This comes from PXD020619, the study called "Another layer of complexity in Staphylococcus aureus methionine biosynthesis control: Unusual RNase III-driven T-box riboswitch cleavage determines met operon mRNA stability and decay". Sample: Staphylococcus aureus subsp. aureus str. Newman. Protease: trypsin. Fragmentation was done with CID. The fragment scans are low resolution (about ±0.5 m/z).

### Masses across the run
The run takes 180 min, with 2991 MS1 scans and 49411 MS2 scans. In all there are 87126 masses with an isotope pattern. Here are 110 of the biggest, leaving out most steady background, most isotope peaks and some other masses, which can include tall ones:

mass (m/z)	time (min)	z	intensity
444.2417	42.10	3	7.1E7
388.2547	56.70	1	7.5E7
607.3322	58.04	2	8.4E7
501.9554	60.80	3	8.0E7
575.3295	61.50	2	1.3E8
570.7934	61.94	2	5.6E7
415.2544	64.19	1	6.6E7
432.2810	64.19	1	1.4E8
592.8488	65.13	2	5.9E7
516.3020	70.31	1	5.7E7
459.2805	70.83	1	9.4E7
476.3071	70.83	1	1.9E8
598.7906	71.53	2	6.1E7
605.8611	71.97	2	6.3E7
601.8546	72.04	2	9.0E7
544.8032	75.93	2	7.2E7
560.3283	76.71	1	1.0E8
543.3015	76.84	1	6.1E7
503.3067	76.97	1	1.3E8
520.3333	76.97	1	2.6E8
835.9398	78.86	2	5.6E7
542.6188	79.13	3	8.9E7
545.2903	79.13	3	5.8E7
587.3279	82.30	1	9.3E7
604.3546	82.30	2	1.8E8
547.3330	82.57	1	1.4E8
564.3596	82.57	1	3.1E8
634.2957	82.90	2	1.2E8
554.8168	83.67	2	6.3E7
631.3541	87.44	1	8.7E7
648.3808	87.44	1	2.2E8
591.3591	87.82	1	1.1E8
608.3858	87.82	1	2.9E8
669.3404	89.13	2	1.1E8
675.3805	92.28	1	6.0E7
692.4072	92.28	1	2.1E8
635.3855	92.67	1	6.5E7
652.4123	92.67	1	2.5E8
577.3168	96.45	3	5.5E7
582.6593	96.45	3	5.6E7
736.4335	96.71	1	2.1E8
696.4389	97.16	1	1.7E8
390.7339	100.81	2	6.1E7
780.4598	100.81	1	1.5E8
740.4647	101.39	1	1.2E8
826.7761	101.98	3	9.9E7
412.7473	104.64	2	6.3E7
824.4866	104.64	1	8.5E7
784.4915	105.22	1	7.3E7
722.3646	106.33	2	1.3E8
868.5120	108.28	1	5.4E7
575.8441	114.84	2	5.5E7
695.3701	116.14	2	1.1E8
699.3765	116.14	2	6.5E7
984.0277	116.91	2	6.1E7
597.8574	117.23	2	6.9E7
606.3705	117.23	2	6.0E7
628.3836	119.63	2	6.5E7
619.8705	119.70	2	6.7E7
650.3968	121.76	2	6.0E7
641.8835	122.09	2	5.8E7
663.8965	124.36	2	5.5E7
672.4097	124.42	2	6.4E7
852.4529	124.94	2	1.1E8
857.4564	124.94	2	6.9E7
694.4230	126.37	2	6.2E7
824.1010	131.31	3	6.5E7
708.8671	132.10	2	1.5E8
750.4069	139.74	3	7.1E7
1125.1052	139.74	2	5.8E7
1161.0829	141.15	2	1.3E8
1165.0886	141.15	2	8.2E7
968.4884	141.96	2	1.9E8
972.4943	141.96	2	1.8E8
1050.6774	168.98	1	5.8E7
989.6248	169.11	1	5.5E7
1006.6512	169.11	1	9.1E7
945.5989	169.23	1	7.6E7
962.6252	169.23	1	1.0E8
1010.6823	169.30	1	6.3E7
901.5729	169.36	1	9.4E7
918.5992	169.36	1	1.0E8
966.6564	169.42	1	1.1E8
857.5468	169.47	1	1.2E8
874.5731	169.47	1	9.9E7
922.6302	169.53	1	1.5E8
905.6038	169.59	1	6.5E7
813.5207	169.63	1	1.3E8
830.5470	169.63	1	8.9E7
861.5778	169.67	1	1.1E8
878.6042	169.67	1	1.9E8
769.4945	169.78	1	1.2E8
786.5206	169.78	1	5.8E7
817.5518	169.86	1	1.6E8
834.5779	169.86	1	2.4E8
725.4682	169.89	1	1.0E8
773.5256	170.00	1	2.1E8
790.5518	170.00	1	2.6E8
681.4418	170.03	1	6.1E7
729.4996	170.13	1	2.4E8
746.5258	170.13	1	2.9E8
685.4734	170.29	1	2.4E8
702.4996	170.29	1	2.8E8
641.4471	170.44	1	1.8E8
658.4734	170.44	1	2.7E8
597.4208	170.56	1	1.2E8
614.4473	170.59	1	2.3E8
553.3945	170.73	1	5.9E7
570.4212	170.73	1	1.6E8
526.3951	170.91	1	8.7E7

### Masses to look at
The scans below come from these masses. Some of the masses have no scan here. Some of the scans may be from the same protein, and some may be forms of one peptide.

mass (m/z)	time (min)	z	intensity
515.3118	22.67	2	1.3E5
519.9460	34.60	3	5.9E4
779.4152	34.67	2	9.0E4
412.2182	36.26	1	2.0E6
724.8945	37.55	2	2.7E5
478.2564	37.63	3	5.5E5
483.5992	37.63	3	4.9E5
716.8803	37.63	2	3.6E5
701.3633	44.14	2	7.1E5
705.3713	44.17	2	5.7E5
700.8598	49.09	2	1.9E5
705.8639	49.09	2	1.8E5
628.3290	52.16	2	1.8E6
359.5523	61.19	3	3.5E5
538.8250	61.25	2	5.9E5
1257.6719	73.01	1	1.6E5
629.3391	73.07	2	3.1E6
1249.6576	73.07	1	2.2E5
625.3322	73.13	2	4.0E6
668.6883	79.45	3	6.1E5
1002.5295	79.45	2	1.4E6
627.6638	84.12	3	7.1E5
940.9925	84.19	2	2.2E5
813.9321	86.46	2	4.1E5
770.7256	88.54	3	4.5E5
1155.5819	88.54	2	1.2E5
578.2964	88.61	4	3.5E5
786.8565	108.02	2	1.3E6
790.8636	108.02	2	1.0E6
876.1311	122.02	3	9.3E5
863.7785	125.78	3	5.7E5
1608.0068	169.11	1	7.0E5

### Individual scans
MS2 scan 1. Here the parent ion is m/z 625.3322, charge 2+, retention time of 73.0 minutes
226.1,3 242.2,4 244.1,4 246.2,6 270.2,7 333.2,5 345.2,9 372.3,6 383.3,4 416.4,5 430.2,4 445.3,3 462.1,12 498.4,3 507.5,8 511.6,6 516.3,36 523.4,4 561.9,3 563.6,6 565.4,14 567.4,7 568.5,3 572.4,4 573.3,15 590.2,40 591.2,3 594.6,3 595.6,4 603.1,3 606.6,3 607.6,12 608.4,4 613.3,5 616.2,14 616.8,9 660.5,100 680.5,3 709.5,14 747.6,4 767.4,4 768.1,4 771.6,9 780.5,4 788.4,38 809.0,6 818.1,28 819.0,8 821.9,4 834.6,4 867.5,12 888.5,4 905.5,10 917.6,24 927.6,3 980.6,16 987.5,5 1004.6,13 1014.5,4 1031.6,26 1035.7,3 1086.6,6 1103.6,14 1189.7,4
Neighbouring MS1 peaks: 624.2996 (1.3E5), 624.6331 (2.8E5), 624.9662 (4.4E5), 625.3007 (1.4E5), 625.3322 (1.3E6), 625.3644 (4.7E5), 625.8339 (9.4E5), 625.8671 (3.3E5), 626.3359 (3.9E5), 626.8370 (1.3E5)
Matches:
#1 AFNEQPFAVVK, probability 99%
Protein: Bifunctional autolysin (atl, P0C5Z8)
Fragment annotation:
y2 246.2
b3 333.2
y3 345.2
y4 416.4
b4-NH3 445.3
b4 462.1
y9++ 516.3
b5-H2O 572.4
b5-NH3 573.3
b5 590.2
b5 M+1 591.2
p-H2O++ 616.2
y6 660.5
y7-NH3 771.6
y7 788.4
b8-NH3 888.5
b8 905.5
y8 917.6
b9-NH3 987.5
b9 1004.6
y9-NH3 1014.5
y9 1031.6
b10-NH3 1086.6
b10 1103.6

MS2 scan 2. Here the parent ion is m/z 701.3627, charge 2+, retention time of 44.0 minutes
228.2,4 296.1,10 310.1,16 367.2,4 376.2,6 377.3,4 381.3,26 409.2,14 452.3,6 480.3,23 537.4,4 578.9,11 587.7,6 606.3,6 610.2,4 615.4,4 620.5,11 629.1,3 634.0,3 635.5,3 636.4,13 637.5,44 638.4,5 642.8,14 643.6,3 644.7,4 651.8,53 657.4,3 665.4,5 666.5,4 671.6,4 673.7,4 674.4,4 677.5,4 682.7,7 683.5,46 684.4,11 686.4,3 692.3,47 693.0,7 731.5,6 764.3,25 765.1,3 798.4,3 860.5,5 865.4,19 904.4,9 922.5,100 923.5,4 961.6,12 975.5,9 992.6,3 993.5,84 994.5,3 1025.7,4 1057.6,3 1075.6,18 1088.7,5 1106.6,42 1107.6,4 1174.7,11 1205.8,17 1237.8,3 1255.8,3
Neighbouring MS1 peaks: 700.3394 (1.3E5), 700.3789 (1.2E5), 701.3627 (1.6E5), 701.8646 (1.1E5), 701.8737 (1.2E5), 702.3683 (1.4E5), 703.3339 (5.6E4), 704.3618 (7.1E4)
Matches:
#1 VPVIAGTGTNDTEK, probability 99%
Protein: 4-hydroxy-tetrahydrodipicolinate synthase (dapA, A6QGU6)
Fragment annotation:
b3 296.1
a4 381.3
b4 409.2
a5 452.3
b5 480.3
b6 537.4
y5 606.3
b7-H2O 620.5
b7 638.4
y13++ 651.8
b8-H2O 677.5
p-H2O++ 692.3
y7 764.3
y8 865.4
y9-H2O 904.4
y9 922.5
y9 M+1 923.5
y10-H2O 975.5
y10 993.5
y10 M+1 994.5
b11 1025.7
y11 1106.6
y11 M+1 1107.6
y12 1205.8
b13-H2O 1237.8

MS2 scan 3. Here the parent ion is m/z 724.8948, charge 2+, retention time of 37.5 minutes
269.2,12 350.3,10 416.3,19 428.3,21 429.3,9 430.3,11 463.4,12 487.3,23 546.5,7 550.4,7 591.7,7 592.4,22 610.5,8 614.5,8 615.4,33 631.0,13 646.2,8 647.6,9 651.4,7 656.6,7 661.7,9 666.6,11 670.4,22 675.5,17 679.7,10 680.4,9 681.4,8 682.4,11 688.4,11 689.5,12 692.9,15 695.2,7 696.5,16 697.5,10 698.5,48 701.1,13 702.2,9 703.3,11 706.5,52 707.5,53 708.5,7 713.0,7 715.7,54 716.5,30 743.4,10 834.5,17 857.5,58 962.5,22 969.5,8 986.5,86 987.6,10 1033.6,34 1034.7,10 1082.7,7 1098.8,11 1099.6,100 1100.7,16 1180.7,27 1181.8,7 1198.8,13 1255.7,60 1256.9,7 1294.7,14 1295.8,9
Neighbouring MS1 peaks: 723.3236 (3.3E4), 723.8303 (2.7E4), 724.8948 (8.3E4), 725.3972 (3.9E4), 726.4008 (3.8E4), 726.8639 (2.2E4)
Matches:
#1 GK[+8.0142]GVLENQGAAFNK[+8.0142], probability 99%
Protein: Bifunctional autolysin (atl, P0C5Z8)
Fragment annotation:
y2 269.2
b4 350.3
y3 416.3
b5 463.4
y4 487.3
y10++ 550.4
b6 592.4
y6 615.4
b7-H2O 688.4
b7-NH3 689.5
y13++ 696.5
b7 706.5
p-H2O++ 715.7
y7 743.4
b8 834.5
y8 857.5
b10 962.5
y9-NH3 969.5
y9 986.5
y9 M+1 987.6
b11 1033.6
b11 M+1 1034.7
y10-NH3 1082.7
y10 1099.6
y10 M+1 1100.7
b12 1180.7
b12 M+1 1181.8
y11 1198.8
y12 1255.7
y12 M+1 1256.9
b13 1294.7
b13 M+1 1295.8

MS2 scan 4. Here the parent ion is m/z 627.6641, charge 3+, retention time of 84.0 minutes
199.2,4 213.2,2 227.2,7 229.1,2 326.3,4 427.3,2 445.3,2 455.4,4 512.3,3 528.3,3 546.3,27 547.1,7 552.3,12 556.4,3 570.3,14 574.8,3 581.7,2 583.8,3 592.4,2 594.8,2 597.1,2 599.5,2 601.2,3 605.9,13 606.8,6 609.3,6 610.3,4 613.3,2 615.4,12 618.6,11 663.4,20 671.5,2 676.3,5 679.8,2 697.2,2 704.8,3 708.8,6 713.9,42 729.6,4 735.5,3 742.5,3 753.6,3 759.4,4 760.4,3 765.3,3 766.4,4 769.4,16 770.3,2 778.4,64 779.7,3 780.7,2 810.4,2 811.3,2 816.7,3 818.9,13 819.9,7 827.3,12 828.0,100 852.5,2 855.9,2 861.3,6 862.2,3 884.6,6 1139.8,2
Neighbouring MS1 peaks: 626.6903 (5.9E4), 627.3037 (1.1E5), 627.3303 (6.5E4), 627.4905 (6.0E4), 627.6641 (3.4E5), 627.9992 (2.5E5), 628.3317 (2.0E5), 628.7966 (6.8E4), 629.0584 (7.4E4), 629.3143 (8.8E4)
Matches:
#1 LLVETDAPYLSPHPYR[+10.0083], probability 99%
Protein: TatD related DNase (NWMN_0454, A0A0H3KEI4)
Fragment annotation:
a2 199.2
b2 227.2
b3 326.3
y3 445.3
b4 455.4
y14-H2O+++ 546.3
y14+++ 552.3
b5 556.4
y9++ 570.3
y10++ 605.9
y11++ 663.4
b6 671.5
y12++ 713.9
b7 742.5
y6 766.4
y13-H2O++ 769.4
y13++ 778.4
y14-H2O++ 818.9
y14++ 828.0
y15++ 884.6

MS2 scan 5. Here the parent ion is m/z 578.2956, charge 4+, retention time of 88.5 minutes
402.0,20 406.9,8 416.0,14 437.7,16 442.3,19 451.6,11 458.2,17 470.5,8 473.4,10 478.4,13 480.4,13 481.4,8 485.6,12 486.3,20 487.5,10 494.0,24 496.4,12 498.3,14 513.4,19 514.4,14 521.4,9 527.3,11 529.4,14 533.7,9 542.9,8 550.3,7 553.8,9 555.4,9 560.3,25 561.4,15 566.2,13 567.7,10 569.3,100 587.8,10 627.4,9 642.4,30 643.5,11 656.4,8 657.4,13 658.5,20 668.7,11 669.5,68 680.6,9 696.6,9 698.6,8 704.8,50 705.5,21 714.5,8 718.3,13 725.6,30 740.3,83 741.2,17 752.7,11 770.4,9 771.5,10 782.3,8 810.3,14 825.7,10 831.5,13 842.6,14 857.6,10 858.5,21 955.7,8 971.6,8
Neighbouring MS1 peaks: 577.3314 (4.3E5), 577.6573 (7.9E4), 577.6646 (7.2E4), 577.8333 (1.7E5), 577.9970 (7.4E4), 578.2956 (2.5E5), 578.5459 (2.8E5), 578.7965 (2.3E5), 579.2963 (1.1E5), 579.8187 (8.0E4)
Matches:
#1 YHNVFGIAAYDNDPLR[+10.0083]EGIK[+8.0142], probability 90%
Protein: Bifunctional autolysin (atl, P0C5Z8)
Fragment annotation:
y12+++ 470.5
y10++ 587.8
y11++ 669.5
y12++ 704.8
b6 718.3
y13++ 740.3
y15++ 825.7
b7 831.5

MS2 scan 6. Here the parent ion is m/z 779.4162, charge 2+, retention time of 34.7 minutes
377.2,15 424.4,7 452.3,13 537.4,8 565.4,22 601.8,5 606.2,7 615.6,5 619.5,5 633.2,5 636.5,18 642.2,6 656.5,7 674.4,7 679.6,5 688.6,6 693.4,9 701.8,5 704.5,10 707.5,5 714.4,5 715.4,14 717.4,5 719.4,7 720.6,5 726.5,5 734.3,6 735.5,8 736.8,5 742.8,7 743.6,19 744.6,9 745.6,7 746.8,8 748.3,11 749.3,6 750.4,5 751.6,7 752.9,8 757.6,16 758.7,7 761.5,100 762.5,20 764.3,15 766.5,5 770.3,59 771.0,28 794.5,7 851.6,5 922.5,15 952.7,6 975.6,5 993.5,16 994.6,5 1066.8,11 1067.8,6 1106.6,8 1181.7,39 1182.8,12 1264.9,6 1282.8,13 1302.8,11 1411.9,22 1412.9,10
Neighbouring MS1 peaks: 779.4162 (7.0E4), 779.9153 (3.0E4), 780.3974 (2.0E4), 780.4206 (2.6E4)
Relative to scan 2, the neutral mass is about 156.11 Da heavier. Recurring here: scan 2's y5, y7, y9, y10 and y11. Shifted by that mass: that scan's b3 to 452.3 (b4 here), b4 to 565.4 (b5 here), b5 to 636.5 (b6 here), b6 to 693.4 (b7 here), b7 to 794.5 (b8 here).
Matches:
#1 RVPVIAGTGTNDTEK, probability 99%
Protein: 4-hydroxy-tetrahydrodipicolinate synthase (dapA, A6QGU6)
Fragment annotation:
y3 377.2
b4 452.3
a5 537.4
b5 565.4
y5 606.2
b6-NH3 619.5
b6 636.5
b7 693.4
y6 707.5
y7 764.3
a8 766.5
p-H2O++ 770.3
b8 794.5
b9 851.6
y9 922.5
b10 952.7
y10-H2O 975.6
y10 993.5
y10 M+1 994.6
b11 1066.8
b11 M+1 1067.8
y11 1106.6
b12 1181.7
b12 M+1 1182.8
b13-H2O 1264.9
b13 1282.8
y13 1302.8
b14 1411.9
b14 M+1 1412.9

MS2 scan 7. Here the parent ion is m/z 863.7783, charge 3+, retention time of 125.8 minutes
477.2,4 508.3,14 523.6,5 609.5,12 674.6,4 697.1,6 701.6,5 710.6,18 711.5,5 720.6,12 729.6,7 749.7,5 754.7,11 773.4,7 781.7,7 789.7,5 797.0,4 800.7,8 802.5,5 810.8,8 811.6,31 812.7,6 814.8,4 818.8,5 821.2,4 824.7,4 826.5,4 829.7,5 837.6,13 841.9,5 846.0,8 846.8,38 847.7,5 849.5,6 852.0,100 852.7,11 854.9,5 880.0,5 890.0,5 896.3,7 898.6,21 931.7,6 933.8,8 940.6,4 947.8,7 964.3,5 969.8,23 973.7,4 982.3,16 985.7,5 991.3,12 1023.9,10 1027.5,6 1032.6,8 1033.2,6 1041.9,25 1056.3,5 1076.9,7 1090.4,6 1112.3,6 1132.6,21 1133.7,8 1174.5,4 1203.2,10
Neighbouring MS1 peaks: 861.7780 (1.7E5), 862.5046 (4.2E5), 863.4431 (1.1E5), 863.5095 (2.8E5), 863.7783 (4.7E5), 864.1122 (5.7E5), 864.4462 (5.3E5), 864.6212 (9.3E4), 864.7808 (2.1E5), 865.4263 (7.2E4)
Matches:
#1 TQQTFEHIFPYDIASTTTPLLR[+10.0083], probability 99%
Protein: phosphoglycerate mutase (2,3-diphosphoglycerate-dependent) (NWMN_0367, A0A0H3K6X8)
Fragment annotation:
y4 508.3
y5 609.5
b11++ 697.1
y6 710.6
y6 M+1 711.5
y13-H2O++ 720.6
y13++ 729.6
b12++ 754.7
y7 811.6
y7 M+1 812.7
b14-H2O++ 837.6
b14++ 846.8
b15++ 890.0
y8 898.6
b16++ 940.6
y9 969.8
b17-H2O++ 982.3
b8 985.7
b17++ 991.3
b18++ 1041.9
b9 1132.6
b9 M+1 1133.7
b21++ 1203.2

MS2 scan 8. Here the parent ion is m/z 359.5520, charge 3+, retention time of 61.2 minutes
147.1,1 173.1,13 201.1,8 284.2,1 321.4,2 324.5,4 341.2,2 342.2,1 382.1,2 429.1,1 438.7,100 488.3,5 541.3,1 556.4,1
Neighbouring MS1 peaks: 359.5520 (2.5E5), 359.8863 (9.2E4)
Matches:
#1 TVIDLVDK[+8.0142]R[+10.0083], probability 99%
Protein: 4-hydroxy-tetrahydrodipicolinate synthase (dapA, A6QGU6)
Fragment annotation:
a2 173.1
b2 201.1
y5++ 324.5
y7++ 438.7
y8++ 488.3

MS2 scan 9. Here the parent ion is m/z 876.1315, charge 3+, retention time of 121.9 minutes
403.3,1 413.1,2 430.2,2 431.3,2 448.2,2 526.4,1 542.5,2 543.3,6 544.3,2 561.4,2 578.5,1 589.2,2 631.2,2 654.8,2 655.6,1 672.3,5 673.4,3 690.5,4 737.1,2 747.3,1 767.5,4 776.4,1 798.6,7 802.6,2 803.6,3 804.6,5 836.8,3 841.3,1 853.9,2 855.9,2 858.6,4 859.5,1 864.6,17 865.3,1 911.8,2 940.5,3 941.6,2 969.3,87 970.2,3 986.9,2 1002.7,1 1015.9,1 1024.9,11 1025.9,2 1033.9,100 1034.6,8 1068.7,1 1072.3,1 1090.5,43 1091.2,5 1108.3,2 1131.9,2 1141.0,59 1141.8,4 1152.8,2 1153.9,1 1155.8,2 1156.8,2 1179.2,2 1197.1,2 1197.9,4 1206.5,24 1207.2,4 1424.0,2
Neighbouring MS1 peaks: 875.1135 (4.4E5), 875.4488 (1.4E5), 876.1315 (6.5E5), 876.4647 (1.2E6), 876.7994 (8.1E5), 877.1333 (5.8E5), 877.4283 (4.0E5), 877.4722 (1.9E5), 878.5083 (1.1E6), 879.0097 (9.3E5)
Matches:
#1 TNMTIEPETVEILSQHPYIVALK, probability 99%
Protein: 4-hydroxy-tetrahydrodipicolinate synthase (dapA, A6QGU6)
Fragment annotation:
y4 430.2
y5 543.3
y5 M+1 544.3
b6-H2O 672.3
b6-H2O M+1 673.4
y8 940.5
y8 M+1 941.6
y17++ 969.3
y18-NH3++ or y18-H2O++ 1024.9
y18++ 1033.9
y19++ or b19-H2O++ 1090.5
y20++ 1141.0
y21++ 1206.5

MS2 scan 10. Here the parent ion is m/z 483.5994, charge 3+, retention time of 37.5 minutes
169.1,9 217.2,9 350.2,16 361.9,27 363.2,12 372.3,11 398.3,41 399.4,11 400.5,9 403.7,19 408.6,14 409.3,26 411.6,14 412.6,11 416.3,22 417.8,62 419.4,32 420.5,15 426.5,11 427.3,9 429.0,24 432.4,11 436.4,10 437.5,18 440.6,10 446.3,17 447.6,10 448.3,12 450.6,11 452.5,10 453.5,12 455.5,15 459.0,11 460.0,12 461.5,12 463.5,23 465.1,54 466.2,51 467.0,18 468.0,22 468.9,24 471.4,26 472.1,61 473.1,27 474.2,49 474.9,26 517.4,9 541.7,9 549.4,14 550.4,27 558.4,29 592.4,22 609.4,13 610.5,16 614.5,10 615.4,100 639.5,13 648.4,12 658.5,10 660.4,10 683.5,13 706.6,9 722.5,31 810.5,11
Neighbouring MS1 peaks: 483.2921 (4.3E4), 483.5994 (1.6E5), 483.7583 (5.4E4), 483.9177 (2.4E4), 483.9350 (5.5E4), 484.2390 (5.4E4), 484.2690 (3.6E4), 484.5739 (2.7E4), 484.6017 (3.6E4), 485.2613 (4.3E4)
The same neutral mass as scan 3, at another charge and at about the same time. The peaks in common include that scan's b4, b5, b6, b7, y3, y6 and y10++.
Matches:
#1 GK[+8.0142]GVLENQGAAFNK[+8.0142], probability 99%
Protein: Bifunctional autolysin (atl, P0C5Z8)
Fragment annotation:
b4 350.2
y7++ 372.3
y3-H2O 398.3
y3-H2O M+1 399.4
y3 416.3
b8++ 417.8
b9++ or b5-NH3 446.3
b5 463.5
y13+++ 465.1
b11++ 517.4
y10++ 550.4
y5 558.4
b6 592.4
y6 615.4
b7 706.6

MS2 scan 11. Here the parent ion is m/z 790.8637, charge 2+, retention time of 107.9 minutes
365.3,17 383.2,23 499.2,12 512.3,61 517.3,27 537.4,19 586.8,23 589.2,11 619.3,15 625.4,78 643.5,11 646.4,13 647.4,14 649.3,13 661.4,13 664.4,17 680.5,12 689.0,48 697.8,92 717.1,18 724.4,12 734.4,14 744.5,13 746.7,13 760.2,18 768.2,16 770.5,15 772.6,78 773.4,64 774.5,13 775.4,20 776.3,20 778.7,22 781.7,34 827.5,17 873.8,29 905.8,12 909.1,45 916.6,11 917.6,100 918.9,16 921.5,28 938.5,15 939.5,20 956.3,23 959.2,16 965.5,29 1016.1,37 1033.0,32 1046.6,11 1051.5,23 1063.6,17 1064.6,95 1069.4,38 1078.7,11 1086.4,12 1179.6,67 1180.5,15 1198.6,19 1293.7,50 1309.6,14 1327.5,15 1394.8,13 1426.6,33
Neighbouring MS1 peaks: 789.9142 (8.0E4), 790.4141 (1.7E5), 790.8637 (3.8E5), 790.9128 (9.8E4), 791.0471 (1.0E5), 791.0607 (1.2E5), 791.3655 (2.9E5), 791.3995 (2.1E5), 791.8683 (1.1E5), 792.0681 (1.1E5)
Matches:
#1 DATNDFEYLEEVK[+8.0142], probability 99%
Protein: 4-hydroxy-tetrahydrodipicolinate synthase (dapA, A6QGU6)
Fragment annotation:
y3 383.2
b5-H2O 499.2
y4 512.3
b5 517.3
y5 625.4
b6 664.4
y11++ 697.8
b7-NH3 776.3
p-H2O++ 781.7
y7 917.6
b8-H2O 938.5
b8 956.3
b9-H2O 1051.5
y8 1064.6
b9 1069.4
y9 1179.6
b10 1198.6
y10 1293.7
b11 1327.5
y11 1394.8
b12 1426.6

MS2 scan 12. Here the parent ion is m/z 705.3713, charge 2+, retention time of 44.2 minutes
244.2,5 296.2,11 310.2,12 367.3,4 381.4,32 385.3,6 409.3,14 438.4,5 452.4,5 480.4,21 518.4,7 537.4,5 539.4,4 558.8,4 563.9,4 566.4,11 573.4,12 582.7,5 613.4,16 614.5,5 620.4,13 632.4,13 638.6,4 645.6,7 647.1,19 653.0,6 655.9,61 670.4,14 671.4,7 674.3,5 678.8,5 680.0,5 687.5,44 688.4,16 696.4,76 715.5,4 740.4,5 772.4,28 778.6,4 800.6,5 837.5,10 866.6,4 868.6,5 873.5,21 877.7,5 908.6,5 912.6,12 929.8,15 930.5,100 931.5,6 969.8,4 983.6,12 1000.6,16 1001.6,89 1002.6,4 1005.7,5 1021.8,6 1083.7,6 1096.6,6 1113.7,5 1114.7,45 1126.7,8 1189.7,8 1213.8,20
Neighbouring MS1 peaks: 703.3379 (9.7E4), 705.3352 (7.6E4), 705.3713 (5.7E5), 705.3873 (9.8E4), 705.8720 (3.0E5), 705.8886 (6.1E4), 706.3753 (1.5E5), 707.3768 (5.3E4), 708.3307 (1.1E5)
Against scan 2, this peptide measures about 8.02 Da heavier. Shared peaks include scan 2's b3, b4, b5 and b6. Moved by the same mass: that scan's y7 to 772.4, y8 to 873.5, y9 to 930.5, y10 to 1001.6, y11 to 1114.7.
Matches:
#1 VPVIAGTGTNDTEK[+8.0142], probability 99%
Protein: 4-hydroxy-tetrahydrodipicolinate synthase (dapA, A6QGU6)
Fragment annotation:
b3 296.2
y3-H2O 367.3
a4 381.4
y3 385.3
b4 409.3
a5 452.4
b5 480.4
b6 537.4
b7-H2O 620.4
y13-H2O++ 647.1
y13++ 655.9
p-H2O++ 696.4
y6 715.5
y7 772.4
b9-H2O 778.6
y8 873.5
y9-H2O 912.6
y9 930.5
y9 M+1 931.5
y10-H2O 983.6
y10 1001.6
y10 M+1 1002.6
y11-H2O 1096.6
y11 1114.7
b12 1126.7
y12 1213.8

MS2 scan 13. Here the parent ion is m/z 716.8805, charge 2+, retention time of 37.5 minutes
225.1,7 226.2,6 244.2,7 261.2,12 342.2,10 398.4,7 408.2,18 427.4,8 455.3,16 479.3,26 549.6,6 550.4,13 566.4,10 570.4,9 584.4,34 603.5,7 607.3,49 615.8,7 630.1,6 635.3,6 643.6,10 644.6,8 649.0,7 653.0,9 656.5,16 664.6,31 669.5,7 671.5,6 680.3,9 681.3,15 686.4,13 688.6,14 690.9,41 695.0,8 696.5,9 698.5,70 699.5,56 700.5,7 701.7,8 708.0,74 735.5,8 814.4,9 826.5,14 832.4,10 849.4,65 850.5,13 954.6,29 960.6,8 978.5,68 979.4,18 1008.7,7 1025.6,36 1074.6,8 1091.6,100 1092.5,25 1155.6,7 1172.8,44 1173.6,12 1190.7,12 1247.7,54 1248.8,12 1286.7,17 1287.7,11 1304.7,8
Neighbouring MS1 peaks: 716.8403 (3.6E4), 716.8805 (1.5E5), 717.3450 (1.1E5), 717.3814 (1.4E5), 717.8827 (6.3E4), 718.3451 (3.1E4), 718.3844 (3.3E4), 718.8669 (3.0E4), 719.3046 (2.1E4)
Matches:
#1 GKGVLENQGAAFNK, probability 99%
Protein: Bifunctional autolysin (atl, P0C5Z8)
Fragment annotation:
b3-H2O 225.1
y2-NH3 244.2
y2 261.2
b4 342.2
y3 408.2
a5 427.4
b5 455.3
y4 479.3
y5 550.4
b6-H2O 566.4
b6 584.4
y6 607.3
b7-NH3 681.3
y13++ 688.6
b7 698.5
p-H2O++ 708.0
y7 735.5
b8 826.5
y8-NH3 832.4
y8 849.4
y8 M+1 850.5
b10 954.6
y9 978.5
y9 M+1 979.4
b11-NH3 1008.7
b11 1025.6
y10-NH3 1074.6
y10 1091.6
y10 M+1 1092.5
b12-NH3 1155.6
b12 1172.8
y11 1190.7
y12 1247.7
y12 M+1 1248.8
b13 1286.7
b13 M+1 1287.7

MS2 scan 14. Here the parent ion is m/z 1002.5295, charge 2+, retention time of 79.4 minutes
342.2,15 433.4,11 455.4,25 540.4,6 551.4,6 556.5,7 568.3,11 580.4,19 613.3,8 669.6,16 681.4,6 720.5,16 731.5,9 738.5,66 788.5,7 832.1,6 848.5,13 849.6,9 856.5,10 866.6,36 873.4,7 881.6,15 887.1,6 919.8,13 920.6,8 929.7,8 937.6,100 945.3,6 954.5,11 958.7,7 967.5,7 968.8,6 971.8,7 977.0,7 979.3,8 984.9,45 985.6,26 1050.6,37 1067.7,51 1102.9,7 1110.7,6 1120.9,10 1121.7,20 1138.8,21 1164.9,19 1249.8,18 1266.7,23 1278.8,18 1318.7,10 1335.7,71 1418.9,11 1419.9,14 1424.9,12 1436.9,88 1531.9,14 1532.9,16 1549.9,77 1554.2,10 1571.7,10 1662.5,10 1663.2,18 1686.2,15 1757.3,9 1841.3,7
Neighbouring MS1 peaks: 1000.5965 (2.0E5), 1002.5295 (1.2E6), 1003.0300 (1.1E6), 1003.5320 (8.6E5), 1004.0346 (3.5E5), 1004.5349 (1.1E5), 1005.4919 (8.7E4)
Matches:
#1 NQVILTGNNIAQGTFNATK, probability 99%
Protein: Bifunctional autolysin (atl, P0C5Z8)
Fragment annotation:
b3 342.2
y4 433.4
b4 455.4
a5 540.4
b5-NH3 551.4
b5 568.3
y5 580.4
b6 669.6
y6 681.4
y7-H2O 720.5
y7 738.5
y16++ 832.1
y8-H2O 848.5
y8 866.6
y17++ 881.6
y9 937.6
b9 954.5
y10 1050.6
b10 1067.7
a11 1110.7
b11-H2O 1120.9
b11-NH3 1121.7
b11 1138.8
y11 1164.9
b12-NH3 1249.8
b12 1266.7
y12 1278.8
y13-NH3 1318.7
y13 1335.7
y14-H2O 1418.9
y14-NH3 1419.9
b14 1424.9
y14 1436.9
y15-H2O 1531.9
y15-NH3 1532.9
y15 1549.9
y16 1663.2
b16 1686.2
b18-NH3 1841.3

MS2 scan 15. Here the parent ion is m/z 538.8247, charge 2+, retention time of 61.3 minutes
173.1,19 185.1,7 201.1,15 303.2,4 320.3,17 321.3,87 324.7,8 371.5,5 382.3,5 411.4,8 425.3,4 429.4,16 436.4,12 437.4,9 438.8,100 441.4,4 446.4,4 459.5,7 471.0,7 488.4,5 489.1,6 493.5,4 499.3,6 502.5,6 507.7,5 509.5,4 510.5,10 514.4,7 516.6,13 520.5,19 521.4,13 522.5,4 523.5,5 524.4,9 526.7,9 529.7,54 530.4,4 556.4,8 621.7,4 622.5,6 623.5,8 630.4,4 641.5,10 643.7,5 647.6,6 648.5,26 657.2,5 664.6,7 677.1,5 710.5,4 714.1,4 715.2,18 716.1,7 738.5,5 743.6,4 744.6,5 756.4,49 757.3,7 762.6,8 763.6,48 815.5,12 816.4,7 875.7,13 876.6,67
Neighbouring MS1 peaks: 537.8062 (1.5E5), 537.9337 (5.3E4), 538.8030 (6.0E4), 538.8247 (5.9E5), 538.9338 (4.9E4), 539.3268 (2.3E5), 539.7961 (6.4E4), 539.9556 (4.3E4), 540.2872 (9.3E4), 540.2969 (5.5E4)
The same neutral mass as scan 8, in a different charge state and at about the same time. The peaks in common include that scan's b2, y5++ and y7++.
Matches:
#1 TVIDLVDK[+8.0142]R[+10.0083], probability 99%
Protein: 4-hydroxy-tetrahydrodipicolinate synthase (dapA, A6QGU6)
Fragment annotation:
a2 173.1
y1 185.1
b2 201.1
y2-H2O 303.2
y2 321.3
y5++ 324.7
b4-H2O 411.4
b4 429.4
y3 436.4
y7++ 438.8
b5-H2O 524.4
p-H2O++ 529.7
b6-H2O 623.5
y5-H2O 630.4
b6 641.5
y5 648.5
b7-H2O 738.5
b7 756.4
b7 M+1 757.3
y6 763.6
b8-NH3 875.7
y7 876.6

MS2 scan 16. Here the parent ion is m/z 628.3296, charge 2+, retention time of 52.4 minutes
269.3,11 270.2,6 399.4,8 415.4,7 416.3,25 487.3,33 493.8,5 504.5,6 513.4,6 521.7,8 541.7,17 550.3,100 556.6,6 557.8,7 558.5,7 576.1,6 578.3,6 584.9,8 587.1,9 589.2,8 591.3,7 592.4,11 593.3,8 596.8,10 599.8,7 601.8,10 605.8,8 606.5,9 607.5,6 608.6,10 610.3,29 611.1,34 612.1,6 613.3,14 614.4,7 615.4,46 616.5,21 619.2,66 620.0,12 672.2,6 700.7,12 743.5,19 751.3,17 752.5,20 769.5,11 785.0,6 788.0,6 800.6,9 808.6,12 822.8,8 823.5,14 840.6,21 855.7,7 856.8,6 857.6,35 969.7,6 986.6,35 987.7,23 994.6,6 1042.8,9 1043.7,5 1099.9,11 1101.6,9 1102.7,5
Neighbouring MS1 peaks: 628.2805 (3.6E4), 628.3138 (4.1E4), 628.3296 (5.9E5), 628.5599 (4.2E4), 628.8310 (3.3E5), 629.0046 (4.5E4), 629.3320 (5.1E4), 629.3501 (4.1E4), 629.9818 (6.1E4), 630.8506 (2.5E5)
Compared with scan 3, the neutral mass is about 193.13 Da lighter. Recurring here: scan 3's y2, y3, y4, y6, y7, y8, y9 and y10++. Moved by the same mass: that scan's b5 to 270.2 (b3 here), b6 to 399.4 (b4 here), b7 to 513.4 (b5 here), b10 to 769.5 (b8 here), b11 to 840.6 (b9 here).
Matches:
#1 GVLENQGAAFNK[+8.0142], probability 99%
Protein: Bifunctional autolysin (atl, P0C5Z8)
Fragment annotation:
y2 269.3
b3 270.2
b4 399.4
y3 416.3
y4 487.3
y9++ 493.8
b5 513.4
y10++ 550.3
y5 558.5
y6 615.4
y6 M+1 616.5
p-H2O++ 619.2
y7 743.5
b8-NH3 752.5
b8 769.5
b9-NH3 823.5
b9 840.6
y8 857.6
y9 986.6
y9 M+1 987.7
b11 1101.6
b11 M+1 1102.7

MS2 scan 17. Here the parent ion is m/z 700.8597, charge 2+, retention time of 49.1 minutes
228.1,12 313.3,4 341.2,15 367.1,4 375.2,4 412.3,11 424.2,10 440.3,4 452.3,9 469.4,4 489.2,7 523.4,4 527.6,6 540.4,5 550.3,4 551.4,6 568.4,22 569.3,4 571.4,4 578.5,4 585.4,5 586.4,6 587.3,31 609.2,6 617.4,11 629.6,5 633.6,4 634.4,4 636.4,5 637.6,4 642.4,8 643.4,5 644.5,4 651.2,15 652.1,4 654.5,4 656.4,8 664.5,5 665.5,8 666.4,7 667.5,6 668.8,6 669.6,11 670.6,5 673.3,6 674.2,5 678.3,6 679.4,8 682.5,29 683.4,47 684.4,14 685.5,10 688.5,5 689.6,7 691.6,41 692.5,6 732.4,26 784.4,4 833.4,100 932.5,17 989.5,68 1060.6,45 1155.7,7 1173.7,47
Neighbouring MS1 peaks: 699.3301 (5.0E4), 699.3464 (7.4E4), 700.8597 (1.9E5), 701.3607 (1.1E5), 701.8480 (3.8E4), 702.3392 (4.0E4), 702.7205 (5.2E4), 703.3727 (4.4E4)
Matches:
#1 VQLAGVTDQNEAR, probability 99%
Protein: Multifunctional fusion protein (secDF, A0A0H3K8W4)
Fragment annotation:
b2 228.1
a3 313.3
b3 341.2
y3 375.2
b4 412.3
b5-NH3 452.3
b5 469.4
y4 489.2
a6 540.4
b6-H2O 550.3
b6-NH3 551.4
b6 568.4
b6 M+1 569.3
y11++ 587.3
y5 617.4
y12-H2O++ 642.4
b7 669.6
b7 M+1 670.6
p-H2O++ 691.6
y6 732.4
b8 784.4
y7 833.4
y8 932.5
y9 989.5
y10 1060.6
y11 1173.7

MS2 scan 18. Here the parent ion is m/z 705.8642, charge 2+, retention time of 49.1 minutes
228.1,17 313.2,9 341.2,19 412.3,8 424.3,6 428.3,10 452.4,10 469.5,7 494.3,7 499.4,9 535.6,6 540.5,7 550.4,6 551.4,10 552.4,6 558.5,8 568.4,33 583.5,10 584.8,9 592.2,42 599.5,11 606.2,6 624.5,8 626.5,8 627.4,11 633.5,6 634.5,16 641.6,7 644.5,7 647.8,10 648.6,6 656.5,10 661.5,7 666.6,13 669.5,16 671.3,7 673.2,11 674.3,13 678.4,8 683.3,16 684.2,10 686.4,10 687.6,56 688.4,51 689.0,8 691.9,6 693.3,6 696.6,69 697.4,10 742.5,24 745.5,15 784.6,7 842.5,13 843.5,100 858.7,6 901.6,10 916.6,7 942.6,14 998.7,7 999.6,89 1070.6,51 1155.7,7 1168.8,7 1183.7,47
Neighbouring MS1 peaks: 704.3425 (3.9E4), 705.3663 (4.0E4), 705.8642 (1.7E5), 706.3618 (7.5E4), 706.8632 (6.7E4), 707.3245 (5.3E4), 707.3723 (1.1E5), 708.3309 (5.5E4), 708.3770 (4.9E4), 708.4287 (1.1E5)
Relative to scan 17, this peptide measures about 10.01 Da heavier. Shared peaks include that scan's b3, b4, b5, b6, b7 and b8. Shifted by that mass: scan 17's y4 to 499.4, y5 to 627.4, y6 to 742.5, y7 to 843.5, y8 to 942.6.
Matches:
#1 VQLAGVTDQNEAR[+10.0083], probability 99%
Protein: Multifunctional fusion protein (secDF, A0A0H3K8W4)
Fragment annotation:
a3 313.2
b3 341.2
b4 412.3
b5-NH3 452.4
b5 469.5
y4 499.4
a6 540.5
b6-H2O 550.4
b6-NH3 551.4
b6 568.4
y11-H2O++ 583.5
y11++ 592.2
y5 627.4
y12++ 656.5
b7 669.5
p-H2O++ 696.6
y6 742.5
b8 784.6
y7 843.5
y8 942.6
a10 998.7
y9 999.6
y10 1070.6
b11 1155.7
y11 1183.7

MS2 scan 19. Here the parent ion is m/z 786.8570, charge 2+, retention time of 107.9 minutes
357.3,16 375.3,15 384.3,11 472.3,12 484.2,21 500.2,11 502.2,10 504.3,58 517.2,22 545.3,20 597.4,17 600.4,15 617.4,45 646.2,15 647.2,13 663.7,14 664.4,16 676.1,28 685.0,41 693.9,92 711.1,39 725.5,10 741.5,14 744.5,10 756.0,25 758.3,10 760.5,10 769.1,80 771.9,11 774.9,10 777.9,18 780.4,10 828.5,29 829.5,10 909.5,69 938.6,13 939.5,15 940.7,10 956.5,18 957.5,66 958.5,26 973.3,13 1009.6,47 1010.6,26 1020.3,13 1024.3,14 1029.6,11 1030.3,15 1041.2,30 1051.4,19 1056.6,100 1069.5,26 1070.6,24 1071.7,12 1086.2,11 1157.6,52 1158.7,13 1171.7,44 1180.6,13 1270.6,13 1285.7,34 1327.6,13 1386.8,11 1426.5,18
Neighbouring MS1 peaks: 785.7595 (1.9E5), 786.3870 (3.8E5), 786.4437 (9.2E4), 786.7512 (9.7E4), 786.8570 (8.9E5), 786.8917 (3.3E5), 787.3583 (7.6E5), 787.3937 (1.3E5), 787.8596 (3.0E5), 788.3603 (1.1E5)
Compared with scan 11, the neutral mass is about 8.01 Da lighter. The peaks in common include that scan's b5, b6, b8, b9, b11 and b12. Shifted by that mass: that scan's y3 to 375.3, y4 to 504.3, y5 to 617.4, y7 to 909.5, y8 to 1056.6.
Matches:
#1 DATNDFEYLEEVK, probability 99%
Protein: 4-hydroxy-tetrahydrodipicolinate synthase (dapA, A6QGU6)
Fragment annotation:
y3 375.3
b4-H2O 384.3
b5-NH3 500.2
y4 504.3
b5 517.2
y5 617.4
b6-H2O 646.2
b6 664.4
y11++ 693.9
p-H2O++ 777.9
y6 780.4
y7 909.5
b8-NH3 939.5
b8 956.5
b9-H2O 1051.4
y8 1056.6
b9 1069.5
y9 1171.7
b10-H2O 1180.6
y10 1285.7
b11 1327.6
b12 1426.5

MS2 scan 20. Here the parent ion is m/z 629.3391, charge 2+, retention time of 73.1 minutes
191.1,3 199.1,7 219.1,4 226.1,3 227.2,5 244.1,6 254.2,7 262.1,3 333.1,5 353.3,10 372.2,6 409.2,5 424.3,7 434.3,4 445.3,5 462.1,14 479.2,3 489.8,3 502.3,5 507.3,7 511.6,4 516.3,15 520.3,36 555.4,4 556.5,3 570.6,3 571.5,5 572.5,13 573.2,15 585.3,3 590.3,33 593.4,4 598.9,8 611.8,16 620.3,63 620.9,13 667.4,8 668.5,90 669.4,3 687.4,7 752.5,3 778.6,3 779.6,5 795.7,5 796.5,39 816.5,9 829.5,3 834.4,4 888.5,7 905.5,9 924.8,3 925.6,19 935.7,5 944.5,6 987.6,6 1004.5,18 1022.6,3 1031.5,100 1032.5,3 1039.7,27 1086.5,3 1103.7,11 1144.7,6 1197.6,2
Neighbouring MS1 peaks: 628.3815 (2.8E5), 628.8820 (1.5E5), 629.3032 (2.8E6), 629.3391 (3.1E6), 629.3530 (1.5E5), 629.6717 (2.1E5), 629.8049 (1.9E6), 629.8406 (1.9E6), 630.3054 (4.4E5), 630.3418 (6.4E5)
Against scan 1, the neutral mass is about 8.01 Da heavier. The peaks in common include that scan's b3, b4, b5, b8, b9 and b10. Shifted by that mass: that scan's y2 to 254.2, y3 to 353.3, y4 to 424.3, y6 to 668.5, y7 to 796.5.
Matches:
#1 AFNEQPFAVVK[+8.0142], probability 99%
Protein: Bifunctional autolysin (atl, P0C5Z8)
Fragment annotation:
a2 191.1
b2 219.1
y2 254.2
b3 333.1
y3 353.3
y4 424.3
a4 434.3
b4-NH3 445.3
b4 462.1
y9++ 520.3
y5 571.5
b5-NH3 573.2
b5 590.3
p-H2O++ 620.3
y6 668.5
b6 687.4
y7-H2O 778.6
y7-NH3 779.6
y7 796.5
b7-H2O 816.5
b7 834.4
b8 905.5
y8 925.6
b9 1004.5
y9-NH3 1022.6
y9 1039.7
b10-NH3 1086.5
b10 1103.7

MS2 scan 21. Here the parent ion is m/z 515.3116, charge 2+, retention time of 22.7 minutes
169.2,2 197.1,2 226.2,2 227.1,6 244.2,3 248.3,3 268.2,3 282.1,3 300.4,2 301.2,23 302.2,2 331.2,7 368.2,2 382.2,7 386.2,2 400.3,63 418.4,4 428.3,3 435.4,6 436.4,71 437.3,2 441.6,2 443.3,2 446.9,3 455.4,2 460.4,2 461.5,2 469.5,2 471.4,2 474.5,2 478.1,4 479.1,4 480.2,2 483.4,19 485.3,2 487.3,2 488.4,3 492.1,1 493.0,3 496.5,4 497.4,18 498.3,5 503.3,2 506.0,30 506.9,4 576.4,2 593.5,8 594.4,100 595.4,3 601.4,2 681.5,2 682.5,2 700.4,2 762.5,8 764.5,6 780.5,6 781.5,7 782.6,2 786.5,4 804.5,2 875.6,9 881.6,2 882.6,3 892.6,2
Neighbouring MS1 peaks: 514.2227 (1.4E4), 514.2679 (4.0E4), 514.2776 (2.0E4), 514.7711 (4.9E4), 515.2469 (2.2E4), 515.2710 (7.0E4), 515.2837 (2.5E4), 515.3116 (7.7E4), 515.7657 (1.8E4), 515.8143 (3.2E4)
Matches:
#1 R[+10.0083]LAQDPALK[+8.0142], probability 85%
Protein: Bifunctional autolysin (atl, P0C5Z8)
Fragment annotation:
y2 268.2
y4-H2O 418.4
y4 436.4
y4 M+1 437.3
b5 594.4
b5 M+1 595.4
b7 762.5
b8 875.6

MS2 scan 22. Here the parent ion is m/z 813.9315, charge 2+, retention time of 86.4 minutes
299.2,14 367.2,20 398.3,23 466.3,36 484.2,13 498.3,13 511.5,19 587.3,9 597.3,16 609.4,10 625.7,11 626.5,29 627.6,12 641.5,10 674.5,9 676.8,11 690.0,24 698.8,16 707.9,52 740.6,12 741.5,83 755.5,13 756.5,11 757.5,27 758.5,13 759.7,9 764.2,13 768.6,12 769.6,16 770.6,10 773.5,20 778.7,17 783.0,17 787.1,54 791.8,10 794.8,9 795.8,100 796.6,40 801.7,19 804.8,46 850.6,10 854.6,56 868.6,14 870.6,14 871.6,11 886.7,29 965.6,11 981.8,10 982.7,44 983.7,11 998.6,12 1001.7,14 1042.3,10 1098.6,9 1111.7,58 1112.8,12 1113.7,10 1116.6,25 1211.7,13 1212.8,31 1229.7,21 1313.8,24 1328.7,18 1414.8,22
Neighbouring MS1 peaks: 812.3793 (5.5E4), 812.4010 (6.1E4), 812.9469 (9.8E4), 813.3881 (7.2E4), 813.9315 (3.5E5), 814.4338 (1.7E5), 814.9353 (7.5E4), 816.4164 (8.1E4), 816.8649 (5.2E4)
Matches:
#1 VITTTEQIDDIVNR[+10.0083], probability 99%
Protein: Multifunctional fusion protein (secDF, A0A0H3K8W4)
Fragment annotation:
y2 299.2
y3 398.3
b5-H2O 498.3
y4 511.5
y5-NH3 609.4
y5 626.5
y5 M+1 627.6
y12++ 707.9
y6 741.5
b7-H2O 755.5
b7 773.5
p-H2O++ 804.8
y7 854.6
b8-H2O 868.6
b8 886.7
y8-NH3 965.6
y8 982.7
y8 M+1 983.7
b9 1001.7
b10-H2O 1098.6
y9 1111.7
y9 M+1 1112.8
b10 1116.6
b11-H2O 1211.7
y10 1212.8
b11 1229.7
y11 1313.8
b12 1328.7
y12 1414.8

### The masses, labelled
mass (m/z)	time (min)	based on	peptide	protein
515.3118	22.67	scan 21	R[+10.0083]LAQDPALK[+8.0142]	atl
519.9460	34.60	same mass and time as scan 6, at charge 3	RVPVIAGTGTNDTEK	dapA
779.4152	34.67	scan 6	RVPVIAGTGTNDTEK	dapA
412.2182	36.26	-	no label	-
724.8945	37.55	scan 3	GK[+8.0142]GVLENQGAAFNK[+8.0142]	atl
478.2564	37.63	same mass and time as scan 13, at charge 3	GKGVLENQGAAFNK	atl
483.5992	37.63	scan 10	GK[+8.0142]GVLENQGAAFNK[+8.0142]	atl
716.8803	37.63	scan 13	GKGVLENQGAAFNK	atl
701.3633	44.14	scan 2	VPVIAGTGTNDTEK	dapA
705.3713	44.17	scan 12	VPVIAGTGTNDTEK[+8.0142]	dapA
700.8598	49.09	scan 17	VQLAGVTDQNEAR	secDF
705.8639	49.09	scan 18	VQLAGVTDQNEAR[+10.0083]	secDF
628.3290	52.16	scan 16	GVLENQGAAFNK[+8.0142]	atl
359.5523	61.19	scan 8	TVIDLVDK[+8.0142]R[+10.0083]	dapA
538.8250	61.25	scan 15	TVIDLVDK[+8.0142]R[+10.0083]	dapA
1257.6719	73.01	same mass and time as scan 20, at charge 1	AFNEQPFAVVK[+8.0142]	atl
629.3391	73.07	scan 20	AFNEQPFAVVK[+8.0142]	atl
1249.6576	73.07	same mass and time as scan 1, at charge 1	AFNEQPFAVVK	atl
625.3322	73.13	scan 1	AFNEQPFAVVK	atl
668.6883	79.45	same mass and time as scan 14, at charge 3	NQVILTGNNIAQGTFNATK	atl
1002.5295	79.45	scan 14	NQVILTGNNIAQGTFNATK	atl
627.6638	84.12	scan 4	LLVETDAPYLSPHPYR[+10.0083]	TatD related DNase (A0A0H3KEI4)
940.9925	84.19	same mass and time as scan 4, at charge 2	LLVETDAPYLSPHPYR[+10.0083]	TatD related DNase (A0A0H3KEI4)
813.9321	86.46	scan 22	VITTTEQIDDIVNR[+10.0083]	secDF
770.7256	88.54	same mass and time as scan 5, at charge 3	YHNVFGIAAYDNDPLR[+10.0083]EGIK[+8.0142]	atl
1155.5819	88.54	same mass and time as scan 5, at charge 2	YHNVFGIAAYDNDPLR[+10.0083]EGIK[+8.0142]	atl
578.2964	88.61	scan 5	YHNVFGIAAYDNDPLR[+10.0083]EGIK[+8.0142]	atl
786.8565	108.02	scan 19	DATNDFEYLEEVK	dapA
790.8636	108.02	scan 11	DATNDFEYLEEVK[+8.0142]	dapA
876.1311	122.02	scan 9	TNMTIEPETVEILSQHPYIVALK	dapA
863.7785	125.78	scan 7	TQQTFEHIFPYDIASTTTPLLR[+10.0083]	phosphoglycerate mutase (2,3-diphosphoglycerate-dependent) (A0A0H3K6X8)
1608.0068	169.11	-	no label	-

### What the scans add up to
- Scans 1, 3, 5, 10, 13, 14, 16, 20 and 21: 6 peptides of Bifunctional autolysin (atl, P0C5Z8). These scans cover residues 886-904, 974-984, 1064-1072, 1095-1108 and 1154-1173 of its 1255 residues.
- Scans 2, 6, 8, 9, 11, 12, 15 and 19: 5 peptides of 4-hydroxy-tetrahydrodipicolinate synthase (dapA, A6QGU6). These scans cover residues 64-86 and 141-176 of its 295 residues.
- Scans 17, 18 and 22: 2 peptides of Multifunctional fusion protein (secDF, A0A0H3K8W4). These scans cover residues 93-105 and 658-671 of its 759 residues.